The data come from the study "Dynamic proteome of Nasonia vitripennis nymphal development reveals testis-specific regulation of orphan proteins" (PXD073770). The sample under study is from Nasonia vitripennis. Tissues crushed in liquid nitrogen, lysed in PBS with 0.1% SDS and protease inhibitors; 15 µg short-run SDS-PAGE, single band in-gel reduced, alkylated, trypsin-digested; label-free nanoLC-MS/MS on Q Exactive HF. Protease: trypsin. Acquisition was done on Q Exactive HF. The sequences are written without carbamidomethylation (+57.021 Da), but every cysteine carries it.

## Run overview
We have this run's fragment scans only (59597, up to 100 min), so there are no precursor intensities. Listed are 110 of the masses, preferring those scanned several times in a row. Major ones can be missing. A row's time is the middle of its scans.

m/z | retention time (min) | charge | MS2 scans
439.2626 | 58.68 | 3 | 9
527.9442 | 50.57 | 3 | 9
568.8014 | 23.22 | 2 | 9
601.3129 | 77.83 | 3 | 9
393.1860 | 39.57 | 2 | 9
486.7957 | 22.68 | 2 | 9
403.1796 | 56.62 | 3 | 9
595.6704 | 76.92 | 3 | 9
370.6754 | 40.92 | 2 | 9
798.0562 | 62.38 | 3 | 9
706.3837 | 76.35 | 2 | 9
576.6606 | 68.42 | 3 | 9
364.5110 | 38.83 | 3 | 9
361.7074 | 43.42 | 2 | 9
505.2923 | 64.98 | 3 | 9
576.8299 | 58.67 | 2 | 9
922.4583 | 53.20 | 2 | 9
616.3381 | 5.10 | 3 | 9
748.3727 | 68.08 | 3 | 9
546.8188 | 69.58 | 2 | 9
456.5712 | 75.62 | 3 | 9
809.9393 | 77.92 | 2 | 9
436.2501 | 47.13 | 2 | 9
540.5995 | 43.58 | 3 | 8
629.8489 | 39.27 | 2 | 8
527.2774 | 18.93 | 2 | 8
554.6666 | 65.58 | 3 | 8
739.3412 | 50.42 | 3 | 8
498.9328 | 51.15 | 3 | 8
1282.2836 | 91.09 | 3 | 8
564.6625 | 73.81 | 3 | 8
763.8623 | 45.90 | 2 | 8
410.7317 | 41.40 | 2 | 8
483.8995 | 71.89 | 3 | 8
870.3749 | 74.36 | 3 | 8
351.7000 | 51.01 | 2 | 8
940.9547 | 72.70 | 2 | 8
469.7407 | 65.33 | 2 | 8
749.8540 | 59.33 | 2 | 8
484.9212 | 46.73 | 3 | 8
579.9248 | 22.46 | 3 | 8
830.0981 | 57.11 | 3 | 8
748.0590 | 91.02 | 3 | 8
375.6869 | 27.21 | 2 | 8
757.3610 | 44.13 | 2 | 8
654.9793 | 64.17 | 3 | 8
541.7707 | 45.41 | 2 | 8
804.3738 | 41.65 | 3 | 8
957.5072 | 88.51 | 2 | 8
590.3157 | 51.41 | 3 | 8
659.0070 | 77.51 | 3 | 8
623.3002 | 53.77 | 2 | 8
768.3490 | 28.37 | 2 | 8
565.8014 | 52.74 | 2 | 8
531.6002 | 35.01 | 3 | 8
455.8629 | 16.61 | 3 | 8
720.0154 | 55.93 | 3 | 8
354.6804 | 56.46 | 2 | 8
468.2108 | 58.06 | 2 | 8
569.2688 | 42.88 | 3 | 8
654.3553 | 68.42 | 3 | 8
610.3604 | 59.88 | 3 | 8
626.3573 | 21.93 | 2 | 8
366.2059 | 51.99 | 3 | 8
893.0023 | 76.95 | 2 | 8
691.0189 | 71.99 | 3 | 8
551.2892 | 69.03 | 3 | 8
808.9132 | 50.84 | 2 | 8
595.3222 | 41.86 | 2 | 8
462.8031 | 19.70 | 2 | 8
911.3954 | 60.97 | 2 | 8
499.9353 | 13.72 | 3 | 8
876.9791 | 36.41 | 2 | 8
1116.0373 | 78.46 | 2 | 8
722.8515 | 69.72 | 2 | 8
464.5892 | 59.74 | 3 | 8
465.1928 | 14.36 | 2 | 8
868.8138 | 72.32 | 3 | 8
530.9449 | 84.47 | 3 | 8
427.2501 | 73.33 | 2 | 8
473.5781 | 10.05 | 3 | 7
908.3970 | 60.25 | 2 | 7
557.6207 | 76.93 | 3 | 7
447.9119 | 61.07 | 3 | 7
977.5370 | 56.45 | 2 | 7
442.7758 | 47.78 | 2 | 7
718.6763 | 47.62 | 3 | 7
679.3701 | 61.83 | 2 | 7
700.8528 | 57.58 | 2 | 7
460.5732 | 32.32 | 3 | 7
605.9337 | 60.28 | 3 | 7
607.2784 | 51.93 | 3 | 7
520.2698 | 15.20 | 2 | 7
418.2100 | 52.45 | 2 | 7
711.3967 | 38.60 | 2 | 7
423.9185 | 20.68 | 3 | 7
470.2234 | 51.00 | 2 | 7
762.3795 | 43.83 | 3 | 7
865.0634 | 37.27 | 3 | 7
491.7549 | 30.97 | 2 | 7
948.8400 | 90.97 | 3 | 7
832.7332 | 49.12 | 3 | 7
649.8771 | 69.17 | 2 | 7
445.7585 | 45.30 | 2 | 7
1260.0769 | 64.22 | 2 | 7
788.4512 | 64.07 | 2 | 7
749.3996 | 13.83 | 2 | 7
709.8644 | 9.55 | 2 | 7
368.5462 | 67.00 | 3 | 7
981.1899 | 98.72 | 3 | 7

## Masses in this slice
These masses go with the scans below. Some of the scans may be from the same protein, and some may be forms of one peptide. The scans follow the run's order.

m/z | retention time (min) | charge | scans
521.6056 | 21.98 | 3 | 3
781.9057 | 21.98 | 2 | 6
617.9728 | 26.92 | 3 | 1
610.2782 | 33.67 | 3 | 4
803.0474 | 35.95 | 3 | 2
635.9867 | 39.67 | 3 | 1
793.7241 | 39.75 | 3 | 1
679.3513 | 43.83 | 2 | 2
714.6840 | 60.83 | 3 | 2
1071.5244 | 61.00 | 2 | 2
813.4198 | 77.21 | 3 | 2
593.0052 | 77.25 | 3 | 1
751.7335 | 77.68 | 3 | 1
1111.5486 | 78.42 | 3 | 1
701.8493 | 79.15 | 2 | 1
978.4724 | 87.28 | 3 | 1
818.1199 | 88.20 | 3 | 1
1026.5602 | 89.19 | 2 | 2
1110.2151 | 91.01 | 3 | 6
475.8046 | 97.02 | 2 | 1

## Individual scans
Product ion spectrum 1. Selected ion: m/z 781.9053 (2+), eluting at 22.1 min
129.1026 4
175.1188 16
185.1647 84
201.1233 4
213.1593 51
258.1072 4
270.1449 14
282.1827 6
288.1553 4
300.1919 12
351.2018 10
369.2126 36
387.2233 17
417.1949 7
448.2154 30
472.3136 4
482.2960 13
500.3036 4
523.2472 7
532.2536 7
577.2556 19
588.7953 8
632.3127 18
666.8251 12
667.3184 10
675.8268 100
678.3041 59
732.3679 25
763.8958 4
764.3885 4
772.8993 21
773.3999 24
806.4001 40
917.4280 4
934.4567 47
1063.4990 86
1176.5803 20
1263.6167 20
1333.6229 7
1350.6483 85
Fragment matches: 175.1188 is y_1, 185.1647 is a_2, 201.1233 is int IS, 213.1593 is b_2, 258.1072 is int EQ, 270.1449 is int ISS-18, 282.1827 is b_3-18, 288.1553 is int ISS, 300.1919 is b_3, 369.2126 is b_4-18, 387.2233 is b_4, 417.1949 is int SSIE, 448.2154 is y_4, 472.3136 is a_5, 482.2960 is b_5-18, 500.3036 is b_5, 523.2472 is y_9-18^2, 532.2536 is y_9^2, 577.2556 is y_5, 588.7953 is y_10^2, 632.3127 is y_11^2, 666.8251 is y_12-18^2, 667.3184 is y_12-17^2, 675.8268 is y_12^2, 678.3041 is y_6, 732.3679 is y_13^2, 772.8993 is precursor-18^2, 773.3999 is precursor-18^2 iso1, 806.4001 is y_7, 917.4280 is y_8-17, 934.4567 is y_8, 1063.4990 is y_9, 1176.5803 is y_10, 1263.6167 is y_11, 1333.6229 is y_12-17, 1350.6483 is y_12
Leading candidate: VISSIEQKTEGSER [confident, 99%]

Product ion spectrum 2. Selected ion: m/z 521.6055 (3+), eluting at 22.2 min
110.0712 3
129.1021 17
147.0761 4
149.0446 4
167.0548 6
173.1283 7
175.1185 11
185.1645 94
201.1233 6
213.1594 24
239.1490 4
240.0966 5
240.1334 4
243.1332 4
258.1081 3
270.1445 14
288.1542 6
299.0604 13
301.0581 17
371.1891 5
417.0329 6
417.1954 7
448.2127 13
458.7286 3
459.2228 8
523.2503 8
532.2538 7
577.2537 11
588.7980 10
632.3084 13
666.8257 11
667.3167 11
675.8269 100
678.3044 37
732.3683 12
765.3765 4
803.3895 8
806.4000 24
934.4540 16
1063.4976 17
The same neutral mass as scan 1, in a different charge state and at about the same time. Recurring here: scan 1's y_7, y_8, y_9, y_9^2, y_10^2, y_11^2, y_12^2 and y_13^2.
Fragment matches: 173.1283 is int IS-28, 175.1185 is y_1, 185.1645 is a_2, 201.1233 is int IS, 213.1594 is b_2, 240.0966 is int EQ-18, 243.1332 is int IE, 258.1081 is int EQ, 270.1445 is int ISS-18, 288.1542 is int ISS, 371.1891 is int IEQ, 417.1954 is int SSIE, 448.2127 is y_4, 458.7286 is y_8-18^2, 459.2228 is y_8-17^2, 523.2503 is y_9-18^2, 532.2538 is y_9^2, 577.2537 is y_5, 588.7980 is y_10^2, 632.3084 is y_11^2, 666.8257 is y_12-18^2, 667.3167 is y_12-17^2, 675.8269 is y_12^2, 678.3044 is y_6, 732.3683 is y_13^2, 806.4000 is y_7, 934.4540 is y_8, 1063.4976 is y_9
Leading candidate: VISSIEQKTEGSER [confident, 99%]

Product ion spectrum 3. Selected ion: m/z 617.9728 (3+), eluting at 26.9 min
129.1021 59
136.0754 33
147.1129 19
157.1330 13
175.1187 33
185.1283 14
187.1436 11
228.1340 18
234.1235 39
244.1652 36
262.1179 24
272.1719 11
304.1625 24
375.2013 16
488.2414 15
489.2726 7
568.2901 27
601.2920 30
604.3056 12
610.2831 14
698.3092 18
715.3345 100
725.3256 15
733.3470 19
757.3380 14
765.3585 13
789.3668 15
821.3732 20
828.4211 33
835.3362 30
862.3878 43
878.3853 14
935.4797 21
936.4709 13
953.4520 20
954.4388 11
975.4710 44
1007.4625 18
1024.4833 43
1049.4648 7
Fragment matches: 129.1021 is y_1-18, 136.0754 is immonium Y, 147.1129 is y_1, 244.1652 is y_2, 568.2901 is b_5, 601.2920 is y_5, 698.3092 is y_6-17, 715.3345 is y_6, 828.4211 is y_7, 953.4520 is b_9, 1007.4625 is b_10-17, 1024.4833 is b_10
Leading candidate: VPHAYPSSNAINNDQPK [probable, 90%]

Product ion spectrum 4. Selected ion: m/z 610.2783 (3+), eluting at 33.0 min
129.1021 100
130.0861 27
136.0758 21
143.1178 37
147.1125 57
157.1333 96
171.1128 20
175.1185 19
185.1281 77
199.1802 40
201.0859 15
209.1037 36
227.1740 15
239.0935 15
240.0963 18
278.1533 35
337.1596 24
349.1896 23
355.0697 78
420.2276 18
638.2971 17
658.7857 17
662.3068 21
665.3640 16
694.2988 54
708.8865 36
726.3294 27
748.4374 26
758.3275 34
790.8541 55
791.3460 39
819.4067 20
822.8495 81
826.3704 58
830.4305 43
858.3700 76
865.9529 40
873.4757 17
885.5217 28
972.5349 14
Fragment matches: 129.1021 is y_1-18, 130.0861 is y_1-17, 136.0758 is immonium Y, 147.1125 is y_1, 157.1333 is a_2, 185.1281 is b_2, 201.0859 is int AE, 278.1533 is y_2, 349.1896 is y_3, 420.2276 is y_4, 638.2971 is y_6, 658.7857 is y_11^2, 662.3068 is y_12-64^2, 694.2988 is y_12^2, 726.3294 is y_13-64^2, 758.3275 is y_13^2, 790.8541 is y_14-64^2, 822.8495 is y_14^2, 826.3704 is y_15-64^2, 858.3700 is y_15^2
Leading candidate: LAEQAERYDDM(+15.99)AAAMK [confident, 99%]

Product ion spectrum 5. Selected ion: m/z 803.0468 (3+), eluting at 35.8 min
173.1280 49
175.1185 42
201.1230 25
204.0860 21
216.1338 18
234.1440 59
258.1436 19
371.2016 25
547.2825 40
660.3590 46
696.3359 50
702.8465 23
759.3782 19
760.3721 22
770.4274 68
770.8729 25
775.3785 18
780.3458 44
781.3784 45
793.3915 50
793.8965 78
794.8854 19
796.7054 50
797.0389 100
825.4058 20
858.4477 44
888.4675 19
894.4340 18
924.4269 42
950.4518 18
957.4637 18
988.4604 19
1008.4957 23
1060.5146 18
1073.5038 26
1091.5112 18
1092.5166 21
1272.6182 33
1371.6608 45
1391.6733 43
Fragment matches: nothing assigned
Leading candidate: no confident match

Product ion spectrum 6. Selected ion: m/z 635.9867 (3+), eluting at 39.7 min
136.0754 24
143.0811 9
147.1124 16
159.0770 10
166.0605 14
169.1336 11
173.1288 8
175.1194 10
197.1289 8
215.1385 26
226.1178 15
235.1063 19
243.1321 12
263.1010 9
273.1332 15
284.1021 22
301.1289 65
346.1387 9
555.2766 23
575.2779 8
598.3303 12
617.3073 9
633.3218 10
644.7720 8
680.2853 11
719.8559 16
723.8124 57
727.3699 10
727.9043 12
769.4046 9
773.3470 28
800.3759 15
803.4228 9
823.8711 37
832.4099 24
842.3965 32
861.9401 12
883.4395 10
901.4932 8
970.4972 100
Fragment matches: 147.1124 is y_1, 215.1385 is a_2, 243.1321 is b_2, 555.2766 is y_15^3, 633.3218 is y_6, 719.8559 is y_13^2, 803.4228 is y_8, 832.4099 is y_15^2
Leading candidate: IEPQHFVDHGIVDANSK [probable, 90%]

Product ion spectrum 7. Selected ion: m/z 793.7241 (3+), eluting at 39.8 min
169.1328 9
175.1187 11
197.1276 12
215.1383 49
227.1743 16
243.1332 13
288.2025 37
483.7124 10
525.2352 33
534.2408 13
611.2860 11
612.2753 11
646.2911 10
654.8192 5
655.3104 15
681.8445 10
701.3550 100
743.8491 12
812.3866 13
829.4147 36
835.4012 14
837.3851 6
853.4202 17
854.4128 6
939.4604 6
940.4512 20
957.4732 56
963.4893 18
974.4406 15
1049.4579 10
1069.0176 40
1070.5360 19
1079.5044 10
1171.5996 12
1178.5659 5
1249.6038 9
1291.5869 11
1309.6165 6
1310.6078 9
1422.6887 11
Fragment matches: 175.1187 is y_1, 215.1383 is a_2, 243.1332 is b_2, 288.2025 is y_2, 611.2860 is int PGRGNE, 646.2911 is b_12-18^2, 655.3104 is b_12^2, 701.3550 is y_6, 812.3866 is y_7-17, 829.4147 is y_7, 835.4012 is b_8-18, 853.4202 is b_8, 939.4604 is y_8-18, 940.4512 is y_8-17, 957.4732 is y_8, 1069.0176 is y_19^2, 1079.5044 is b_10, 1171.5996 is y_10, 1291.5869 is b_12-18, 1309.6165 is b_12, 1422.6887 is b_13
Leading candidate: EIPGRGNEPEETIQQPNSDIR [confident, 99%]

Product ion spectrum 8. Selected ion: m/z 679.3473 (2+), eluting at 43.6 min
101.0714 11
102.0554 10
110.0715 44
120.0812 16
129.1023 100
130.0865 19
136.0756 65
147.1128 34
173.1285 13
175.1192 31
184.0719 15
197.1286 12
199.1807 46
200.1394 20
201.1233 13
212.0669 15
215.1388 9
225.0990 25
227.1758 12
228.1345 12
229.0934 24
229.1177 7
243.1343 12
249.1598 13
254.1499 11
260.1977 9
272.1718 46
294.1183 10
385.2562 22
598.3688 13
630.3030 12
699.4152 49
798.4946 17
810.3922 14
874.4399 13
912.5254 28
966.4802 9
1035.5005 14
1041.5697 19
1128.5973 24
Fragment matches: 102.0554 is immonium E, 175.1192 is y_1, 212.0669 is b_2-17, 229.0934 is b_2, 272.1718 is y_2, 385.2562 is y_3, 598.3688 is y_5, 699.4152 is y_6, 912.5254 is y_8, 1041.5697 is y_9, 1128.5973 is y_10
Leading candidate: NNSENVTNVLPR via the M+1 peak [confident, 99%]

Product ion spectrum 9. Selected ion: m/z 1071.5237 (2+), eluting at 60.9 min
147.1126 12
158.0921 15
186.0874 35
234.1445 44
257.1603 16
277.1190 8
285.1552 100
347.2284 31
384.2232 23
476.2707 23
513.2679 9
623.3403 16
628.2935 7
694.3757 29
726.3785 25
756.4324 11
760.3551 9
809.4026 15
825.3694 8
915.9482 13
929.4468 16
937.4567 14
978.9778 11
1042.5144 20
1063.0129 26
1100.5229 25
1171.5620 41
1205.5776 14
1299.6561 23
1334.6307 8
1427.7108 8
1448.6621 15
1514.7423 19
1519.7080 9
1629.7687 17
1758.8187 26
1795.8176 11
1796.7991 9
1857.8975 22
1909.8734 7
Fragment matches: 147.1126 is y_1, 158.0921 is a_2, 186.0874 is b_2, 234.1445 is y_2, 257.1603 is a_3, 277.1190 is int FE, 285.1552 is b_3, 347.2284 is y_3, 384.2232 is b_4, 476.2707 is y_4, 513.2679 is b_5, 623.3403 is y_5, 628.2935 is b_6, 694.3757 is y_6, 760.3551 is b_14^2, 809.4026 is y_7, 825.3694 is b_8-18, 929.4468 is y_16^2, 937.4567 is y_8, 978.9778 is y_17^2, 1042.5144 is b_10, 1063.0129 is precursor-17^2, 1100.5229 is y_9, 1171.5620 is y_10, 1205.5776 is b_11, 1299.6561 is y_11, 1427.7108 is y_12, 1448.6621 is b_13, 1514.7423 is y_13, 1519.7080 is b_14, 1629.7687 is y_14, 1758.8187 is y_15, 1795.8176 is b_16, 1857.8975 is y_16
Leading candidate: NAVVEDSQKAYQDAFEISK [confident, 99%]

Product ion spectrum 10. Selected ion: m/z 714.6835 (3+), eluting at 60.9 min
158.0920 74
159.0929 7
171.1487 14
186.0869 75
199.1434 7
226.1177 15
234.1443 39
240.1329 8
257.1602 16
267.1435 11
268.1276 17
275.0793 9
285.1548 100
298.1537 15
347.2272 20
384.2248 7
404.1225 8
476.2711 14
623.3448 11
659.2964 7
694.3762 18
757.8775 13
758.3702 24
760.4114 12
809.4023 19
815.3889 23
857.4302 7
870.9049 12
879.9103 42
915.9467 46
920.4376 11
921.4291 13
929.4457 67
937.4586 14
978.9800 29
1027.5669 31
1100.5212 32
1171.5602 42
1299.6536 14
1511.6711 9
Same neutral mass as scan 9, in a different charge state and at about the same time. Recurring here: scan 9's y_6, y_7, y_8, y_9, y_10, y_11, y_16^2 and y_17^2.
Fragment matches: 158.0920 is a_2, 171.1487 is int VV-28, 186.0869 is b_2, 199.1434 is int VV, 234.1443 is y_2, 257.1602 is a_3, 267.1435 is b_3-18, 268.1276 is b_3-17, 285.1548 is b_3, 347.2272 is y_3, 384.2248 is b_4, 476.2711 is y_4, 623.3448 is y_5, 694.3762 is y_6, 757.8775 is y_13^2, 809.4023 is y_7, 815.3889 is y_14^2, 870.9049 is y_15-18^2, 879.9103 is y_15^2, 920.4376 is y_8-17, 929.4457 is y_16^2, 937.4586 is y_8, 978.9800 is y_17^2, 1100.5212 is y_9, 1171.5602 is y_10, 1299.6536 is y_11
Leading candidate: NAVVEDSQKAYQDAFEISK [confident, 99%]

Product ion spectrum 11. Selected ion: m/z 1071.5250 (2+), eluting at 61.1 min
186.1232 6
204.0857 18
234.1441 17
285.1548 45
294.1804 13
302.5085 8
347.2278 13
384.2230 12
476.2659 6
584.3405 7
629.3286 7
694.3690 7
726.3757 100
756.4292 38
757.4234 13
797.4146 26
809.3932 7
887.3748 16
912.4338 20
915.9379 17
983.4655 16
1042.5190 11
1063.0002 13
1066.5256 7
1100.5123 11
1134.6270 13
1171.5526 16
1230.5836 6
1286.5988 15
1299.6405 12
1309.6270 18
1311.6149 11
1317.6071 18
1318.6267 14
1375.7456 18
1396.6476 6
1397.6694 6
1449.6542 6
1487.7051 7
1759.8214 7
Same precursor as scan 9 and at about the same time. Shared peaks include that scan's y_2, y_3, y_4, y_6, y_7, y_9, y_10 and y_11.
Fragment matches: 234.1441 is y_2, 285.1548 is b_3, 347.2278 is y_3, 384.2230 is b_4, 476.2659 is y_4, 694.3690 is y_6, 809.3932 is y_7, 1042.5190 is b_10, 1063.0002 is precursor-17^2, 1100.5123 is y_9, 1171.5526 is y_10, 1299.6405 is y_11
Leading candidate: NAVVEDSQKAYQDAFEISK [confident, 99%]

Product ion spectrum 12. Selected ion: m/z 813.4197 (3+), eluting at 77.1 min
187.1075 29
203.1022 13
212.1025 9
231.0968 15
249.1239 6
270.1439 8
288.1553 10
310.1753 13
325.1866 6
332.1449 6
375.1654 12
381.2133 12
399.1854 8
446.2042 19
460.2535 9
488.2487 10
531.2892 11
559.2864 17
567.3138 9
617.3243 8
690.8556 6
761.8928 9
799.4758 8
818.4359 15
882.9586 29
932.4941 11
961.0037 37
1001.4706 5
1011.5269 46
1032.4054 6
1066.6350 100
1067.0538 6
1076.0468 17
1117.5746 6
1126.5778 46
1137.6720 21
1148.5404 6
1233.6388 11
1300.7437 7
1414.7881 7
Fragment matches: 187.1075 is b_2, 203.1022 is int TE-28, 231.0968 is int TE, 270.1439 is b_3-18, 288.1553 is b_3, 310.1753 is y_2, 332.1449 is int TET, 381.2133 is y_3, 399.1854 is b_4-18, 567.3138 is y_5, 761.8928 is y_13^2, 818.4359 is y_14^2, 882.9586 is y_15^2, 932.4941 is y_16^2, 961.0037 is y_17^2, 1011.5269 is y_18^2, 1076.0468 is y_19^2, 1117.5746 is y_20-18^2, 1126.5778 is y_20^2
Leading candidate: SVTETGVELSNEERNLLSVAYK [confident, 99%]

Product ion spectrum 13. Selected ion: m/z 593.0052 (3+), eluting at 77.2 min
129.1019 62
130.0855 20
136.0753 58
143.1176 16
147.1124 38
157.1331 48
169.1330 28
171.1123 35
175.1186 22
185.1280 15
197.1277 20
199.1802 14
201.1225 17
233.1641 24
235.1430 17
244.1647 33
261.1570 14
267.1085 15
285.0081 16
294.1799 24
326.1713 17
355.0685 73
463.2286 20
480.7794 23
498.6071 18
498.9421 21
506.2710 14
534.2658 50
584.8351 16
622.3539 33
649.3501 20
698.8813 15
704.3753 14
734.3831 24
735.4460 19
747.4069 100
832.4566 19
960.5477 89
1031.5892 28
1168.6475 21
Fragment matches: 129.1019 is y_1-18, 130.0855 is y_1-17, 143.1176 is a_2, 147.1124 is y_1, 169.1330 is int PV-28, 171.1123 is b_2, 197.1277 is int PV, 201.1225 is int IS, 233.1641 is int LF-28, 261.1570 is int LF, 267.1085 is int EH, 294.1799 is y_2, 326.1713 is int PVE, 463.2286 is int PVEH, 480.7794 is y_8^2, 498.6071 is y_13^3, 498.9421 is y_13^3 iso1, 534.2658 is int PVEHA, 584.8351 is y_10^2, 622.3539 is y_5, 649.3501 is y_11^2, 698.8813 is y_12^2, 735.4460 is y_6, 747.4069 is y_13^2, 832.4566 is y_15^2, 960.5477 is y_8, 1031.5892 is y_9, 1168.6475 is y_10
Leading candidate: LGLPVEHAPQISQLFK [confident, 99%]

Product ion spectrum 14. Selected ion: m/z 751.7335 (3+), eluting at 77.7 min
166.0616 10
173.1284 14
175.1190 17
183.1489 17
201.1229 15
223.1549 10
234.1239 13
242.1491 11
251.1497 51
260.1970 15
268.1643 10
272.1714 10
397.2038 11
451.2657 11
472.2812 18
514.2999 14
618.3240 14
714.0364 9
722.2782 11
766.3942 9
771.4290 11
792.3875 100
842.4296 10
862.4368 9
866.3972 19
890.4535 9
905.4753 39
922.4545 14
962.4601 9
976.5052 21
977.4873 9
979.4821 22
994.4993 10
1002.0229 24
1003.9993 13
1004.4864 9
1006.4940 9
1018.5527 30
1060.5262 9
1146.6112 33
Fragment matches: 175.1190 is y_1, 223.1549 is a_2, 242.1491 is int QI, 251.1497 is b_2, 451.2657 is y_3, 618.3240 is b_11^2, 714.0364 is y_18^3, 792.3875 is y_6, 866.3972 is b_8, 905.4753 is y_7, 962.4601 is b_9-17, 979.4821 is b_9, 1002.0229 is y_17^2, 1018.5527 is y_8, 1146.6112 is y_9
Leading candidate: LHNSAVDELKQIIPEDLYR [confident, 99%]

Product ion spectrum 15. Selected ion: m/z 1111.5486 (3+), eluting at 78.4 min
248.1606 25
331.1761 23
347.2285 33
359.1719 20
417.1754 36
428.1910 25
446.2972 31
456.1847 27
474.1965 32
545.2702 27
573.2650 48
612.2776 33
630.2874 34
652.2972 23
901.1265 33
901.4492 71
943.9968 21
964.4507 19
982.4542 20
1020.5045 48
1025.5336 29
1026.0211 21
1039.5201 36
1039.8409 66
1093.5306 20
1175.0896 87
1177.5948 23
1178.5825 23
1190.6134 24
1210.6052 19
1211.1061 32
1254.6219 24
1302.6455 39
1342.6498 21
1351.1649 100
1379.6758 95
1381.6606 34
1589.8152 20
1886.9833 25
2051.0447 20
Fragment matches: nothing assigned
Leading candidate: none found

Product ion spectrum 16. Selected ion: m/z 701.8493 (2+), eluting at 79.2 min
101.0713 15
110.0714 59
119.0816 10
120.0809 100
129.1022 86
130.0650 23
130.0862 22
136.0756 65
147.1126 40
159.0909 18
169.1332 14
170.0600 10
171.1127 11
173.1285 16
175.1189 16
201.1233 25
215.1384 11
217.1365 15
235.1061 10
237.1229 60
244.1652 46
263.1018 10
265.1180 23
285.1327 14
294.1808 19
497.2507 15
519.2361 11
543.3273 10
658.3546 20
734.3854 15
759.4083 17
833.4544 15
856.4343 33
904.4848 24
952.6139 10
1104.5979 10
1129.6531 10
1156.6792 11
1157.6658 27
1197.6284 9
Fragment matches: nothing assigned
Leading candidate: not identified

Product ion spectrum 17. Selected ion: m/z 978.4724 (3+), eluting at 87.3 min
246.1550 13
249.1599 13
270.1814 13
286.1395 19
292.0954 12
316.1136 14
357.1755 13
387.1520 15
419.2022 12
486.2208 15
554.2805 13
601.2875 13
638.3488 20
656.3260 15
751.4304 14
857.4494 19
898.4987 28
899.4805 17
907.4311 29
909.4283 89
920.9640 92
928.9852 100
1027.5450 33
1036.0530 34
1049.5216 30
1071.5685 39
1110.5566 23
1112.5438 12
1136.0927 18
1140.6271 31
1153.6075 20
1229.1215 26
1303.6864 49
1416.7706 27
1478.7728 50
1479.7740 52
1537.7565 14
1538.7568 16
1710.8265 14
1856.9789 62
Fragment matches: nothing assigned
Leading candidate: no confident match

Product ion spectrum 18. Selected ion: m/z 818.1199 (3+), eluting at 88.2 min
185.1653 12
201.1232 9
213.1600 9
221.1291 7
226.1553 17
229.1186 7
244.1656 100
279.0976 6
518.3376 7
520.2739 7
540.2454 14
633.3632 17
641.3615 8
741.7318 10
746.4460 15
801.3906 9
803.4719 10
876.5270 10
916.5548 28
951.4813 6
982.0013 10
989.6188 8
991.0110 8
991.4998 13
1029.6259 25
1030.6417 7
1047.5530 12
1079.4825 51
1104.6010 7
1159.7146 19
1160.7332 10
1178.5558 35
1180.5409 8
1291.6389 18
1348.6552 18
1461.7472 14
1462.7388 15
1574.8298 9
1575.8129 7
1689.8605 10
Fragment matches: 185.1653 is int VL-28, 201.1232 is int LD-28, 213.1600 is int VL, 226.1553 is y_2-18, 229.1186 is int LD, 244.1656 is y_2, 279.0976 is int YD, 518.3376 is int KYLI, 520.2739 is int LDKY, 540.2454 is b_8^2, 641.3615 is b_5, 801.3906 is b_6, 876.5270 is y_7, 982.0013 is b_16-18^2, 989.6188 is y_8, 991.0110 is b_16^2, 1047.5530 is b_17^2, 1079.4825 is b_8, 1104.6010 is y_18^2, 1159.7146 is y_10, 1178.5558 is b_9, 1291.6389 is b_10, 1348.6552 is b_11, 1461.7472 is b_12, 1462.7388 is b_12 iso1, 1574.8298 is b_13, 1689.8605 is b_14
Leading candidate: ELREICYDVLGLLDKYLIPK via the M+2 peak [confident, 99%]

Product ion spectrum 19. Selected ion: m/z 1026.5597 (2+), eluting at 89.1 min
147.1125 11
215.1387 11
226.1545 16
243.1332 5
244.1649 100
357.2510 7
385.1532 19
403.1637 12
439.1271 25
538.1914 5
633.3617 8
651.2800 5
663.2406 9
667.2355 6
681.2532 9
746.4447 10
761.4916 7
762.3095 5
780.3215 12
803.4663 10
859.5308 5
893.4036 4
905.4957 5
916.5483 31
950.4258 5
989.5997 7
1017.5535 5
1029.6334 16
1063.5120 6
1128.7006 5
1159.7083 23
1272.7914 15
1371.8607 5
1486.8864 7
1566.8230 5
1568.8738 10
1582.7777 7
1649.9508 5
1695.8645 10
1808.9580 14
Fragment matches: 147.1125 is y_1, 215.1387 is a_2, 226.1545 is y_2-18, 243.1332 is b_2, 244.1649 is y_2, 357.2510 is y_3, 385.1532 is b_3-18, 403.1637 is b_3, 439.1271 is int CYD, 663.2406 is b_5-18, 681.2532 is b_5, 761.4916 is y_6, 762.3095 is b_6-18, 780.3215 is b_6, 893.4036 is b_7, 905.4957 is y_15^2, 950.4258 is b_8, 989.5997 is y_8, 1017.5535 is precursor-18^2, 1063.5120 is b_9, 1159.7083 is y_10, 1272.7914 is y_11, 1371.8607 is y_12, 1486.8864 is y_13, 1582.7777 is b_13, 1649.9508 is y_14, 1695.8645 is b_14, 1808.9580 is b_15
Leading candidate: EICYDVLGLLDKYLIPK [confident, 99%]

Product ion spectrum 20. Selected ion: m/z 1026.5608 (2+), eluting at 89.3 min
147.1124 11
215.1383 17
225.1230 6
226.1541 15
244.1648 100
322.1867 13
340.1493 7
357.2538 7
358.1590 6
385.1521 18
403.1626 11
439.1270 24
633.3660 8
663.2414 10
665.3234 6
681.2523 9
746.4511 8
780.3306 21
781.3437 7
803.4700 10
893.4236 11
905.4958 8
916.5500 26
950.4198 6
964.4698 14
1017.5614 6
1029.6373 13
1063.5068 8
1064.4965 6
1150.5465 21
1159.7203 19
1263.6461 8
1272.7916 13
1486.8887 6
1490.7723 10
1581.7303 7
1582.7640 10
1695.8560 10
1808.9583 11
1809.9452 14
Same precursor as scan 19 and at about the same time. Shared peaks include that scan's b_15, y_1, y_2, y_3, y_10, y_11, y_13 and y_15^2.
Fragment matches: 147.1124 is y_1, 215.1383 is a_2, 225.1230 is b_2-18, 226.1541 is y_2-18, 244.1648 is y_2, 357.2538 is y_3, 385.1521 is b_3-18, 403.1626 is b_3, 439.1270 is int CYD, 663.2414 is b_5-18, 681.2523 is b_5, 780.3306 is b_6, 893.4236 is b_7, 905.4958 is y_15^2, 950.4198 is b_8, 1017.5614 is precursor-18^2, 1063.5068 is b_9, 1159.7203 is y_10, 1272.7916 is y_11, 1486.8887 is y_13, 1582.7640 is b_13, 1695.8560 is b_14, 1808.9583 is b_15
Leading candidate: EICYDVLGLLDKYLIPK [confident, 99%]

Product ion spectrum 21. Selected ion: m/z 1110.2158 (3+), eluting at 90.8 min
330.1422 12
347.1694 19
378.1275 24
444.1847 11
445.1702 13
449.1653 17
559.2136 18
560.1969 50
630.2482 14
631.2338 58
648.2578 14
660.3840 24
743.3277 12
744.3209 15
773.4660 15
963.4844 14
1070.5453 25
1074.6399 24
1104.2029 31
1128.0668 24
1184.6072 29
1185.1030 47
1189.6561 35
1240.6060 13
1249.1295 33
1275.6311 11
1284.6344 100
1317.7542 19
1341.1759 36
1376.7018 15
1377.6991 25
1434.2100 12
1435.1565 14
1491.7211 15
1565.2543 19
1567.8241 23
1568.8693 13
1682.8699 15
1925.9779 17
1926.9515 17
Fragment matches: 330.1422 is b_3-17, 347.1694 is b_3, 378.1275 is int FDD, 444.1847 is b_4-18, 445.1702 is b_4-17, 449.1653 is int AFDD, 559.2136 is b_5-18, 560.1969 is b_5-17, 630.2482 is b_6-18, 631.2338 is b_6-17, 648.2578 is b_6, 660.3840 is y_5, 743.3277 is b_7-18, 744.3209 is b_7-17, 773.4660 is y_6, 963.4844 is y_16^2, 1070.5453 is y_18^2, 1074.6399 is y_9, 1104.2029 is precursor-18^3, 1128.0668 is y_19^2, 1184.6072 is y_20^2, 1185.1030 is y_20^2 iso1, 1189.6561 is y_10, 1240.6060 is y_21-17^2, 1249.1295 is y_21^2, 1275.6311 is y_22-18^2, 1284.6344 is y_22^2, 1317.7542 is y_11, 1341.1759 is y_23^2, 1376.7018 is y_24^2, 1434.2100 is y_25^2, 1491.7211 is y_26^2, 1565.2543 is y_27^2, 1567.8241 is y_13, 1682.8699 is y_14, 1925.9779 is y_16
Leading candidate: QAFDDAIAELDTLNEDSYKDSTLIMQLLR [confident, 99%]

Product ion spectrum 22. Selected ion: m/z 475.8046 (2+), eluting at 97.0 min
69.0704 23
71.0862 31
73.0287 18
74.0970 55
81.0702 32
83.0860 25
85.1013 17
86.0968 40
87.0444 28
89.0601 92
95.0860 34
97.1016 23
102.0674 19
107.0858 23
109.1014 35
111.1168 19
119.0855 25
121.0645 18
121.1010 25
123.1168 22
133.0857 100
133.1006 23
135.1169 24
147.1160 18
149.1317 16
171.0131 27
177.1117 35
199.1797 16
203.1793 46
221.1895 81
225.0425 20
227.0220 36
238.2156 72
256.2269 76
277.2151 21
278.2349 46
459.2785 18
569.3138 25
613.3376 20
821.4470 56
Fragment matches: 86.0968 is immonium L/I, 459.2785 is y_4
Leading candidate: KLLHRAGR [possible, 50%] / other [possible, 50%]

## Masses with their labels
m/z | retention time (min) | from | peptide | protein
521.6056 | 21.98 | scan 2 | VISSIEQKTEGSER | 14-3-3 protein zeta (A0A7M7QM96)
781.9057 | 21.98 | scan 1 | VISSIEQKTEGSER | 14-3-3 protein zeta (A0A7M7QM96)
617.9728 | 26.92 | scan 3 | VPHAYPSSNAINNDQPK | Sec16 Sec23-binding domain-containing protein (A0A7M7Q1P8)
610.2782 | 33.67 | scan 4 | LAEQAERYDDM(+15.99)AAAMK | 14-3-3 protein zeta (A0A7M7QM96)
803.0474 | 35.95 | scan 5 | unknown | -
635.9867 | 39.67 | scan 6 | IEPQHFVDHGIVDANSK | Serine/threonine-protein phosphatase 2A activator (A0A7M7G6L6)
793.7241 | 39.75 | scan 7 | EIPGRGNEPEETIQQPNSDIR | Sec16 Sec23-binding domain-containing protein (A0A7M7Q1P8)
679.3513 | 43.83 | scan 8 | NNSENVTNVLPR via the M+1 peak | Sec16 Sec23-binding domain-containing protein (A0A7M7Q1P8)
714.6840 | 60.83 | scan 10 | NAVVEDSQKAYQDAFEISK | 14-3-3 protein zeta (A0A7M7QM96)
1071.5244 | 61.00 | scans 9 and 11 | NAVVEDSQKAYQDAFEISK | 14-3-3 protein zeta (A0A7M7QM96)
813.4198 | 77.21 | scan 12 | SVTETGVELSNEERNLLSVAYK | 14-3-3 protein zeta (A0A7M7QM96)
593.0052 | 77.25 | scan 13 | LGLPVEHAPQISQLFK | Protein stoned-B (A0A7M7TDC4)
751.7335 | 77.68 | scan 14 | LHNSAVDELKQIIPEDLYR | Serine/threonine-protein phosphatase 2A activator (A0A7M7G6L6)
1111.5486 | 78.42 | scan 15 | unknown | -
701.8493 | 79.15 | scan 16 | unknown | -
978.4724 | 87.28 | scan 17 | unknown | -
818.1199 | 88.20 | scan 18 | ELREICYDVLGLLDKYLIPK via the M+2 peak | 14-3-3 protein zeta (A0A7M7QM96)
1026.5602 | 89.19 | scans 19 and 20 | EICYDVLGLLDKYLIPK | 14-3-3 protein zeta (A0A7M7QM96)
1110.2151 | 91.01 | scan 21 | QAFDDAIAELDTLNEDSYKDSTLIMQLLR | 14-3-3 protein zeta (A0A7M7QM96)
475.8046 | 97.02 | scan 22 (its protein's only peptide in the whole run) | KLLHRAGR (uncertain) | UDP-glucuronosyltransferase (A0A7M7QJL5), if the peptide is right (rests on one peptide)

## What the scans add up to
- Scans 1, 2, 4, 9, 10, 11, 12, 18, 19, 20 and 21: 7 peptides of 14-3-3 protein zeta (A0A7M7QM96). These scans cover residues 14-51, 63-76, 91-110, 141-159 and 196-224 of its 247 residues.
- Scans 3, 7 and 8: 3 peptides of Sec16 Sec23-binding domain-containing protein (A0A7M7Q1P8). These scans cover residues 356-372, 403-414 and 966-986 of its 2395 residues.
- Scans 6 and 14: 2 peptides of Serine/threonine-protein phosphatase 2A activator (100122668, A0A7M7G6L6). These scans cover residues 108-126 and 229-245 of its 337 residues.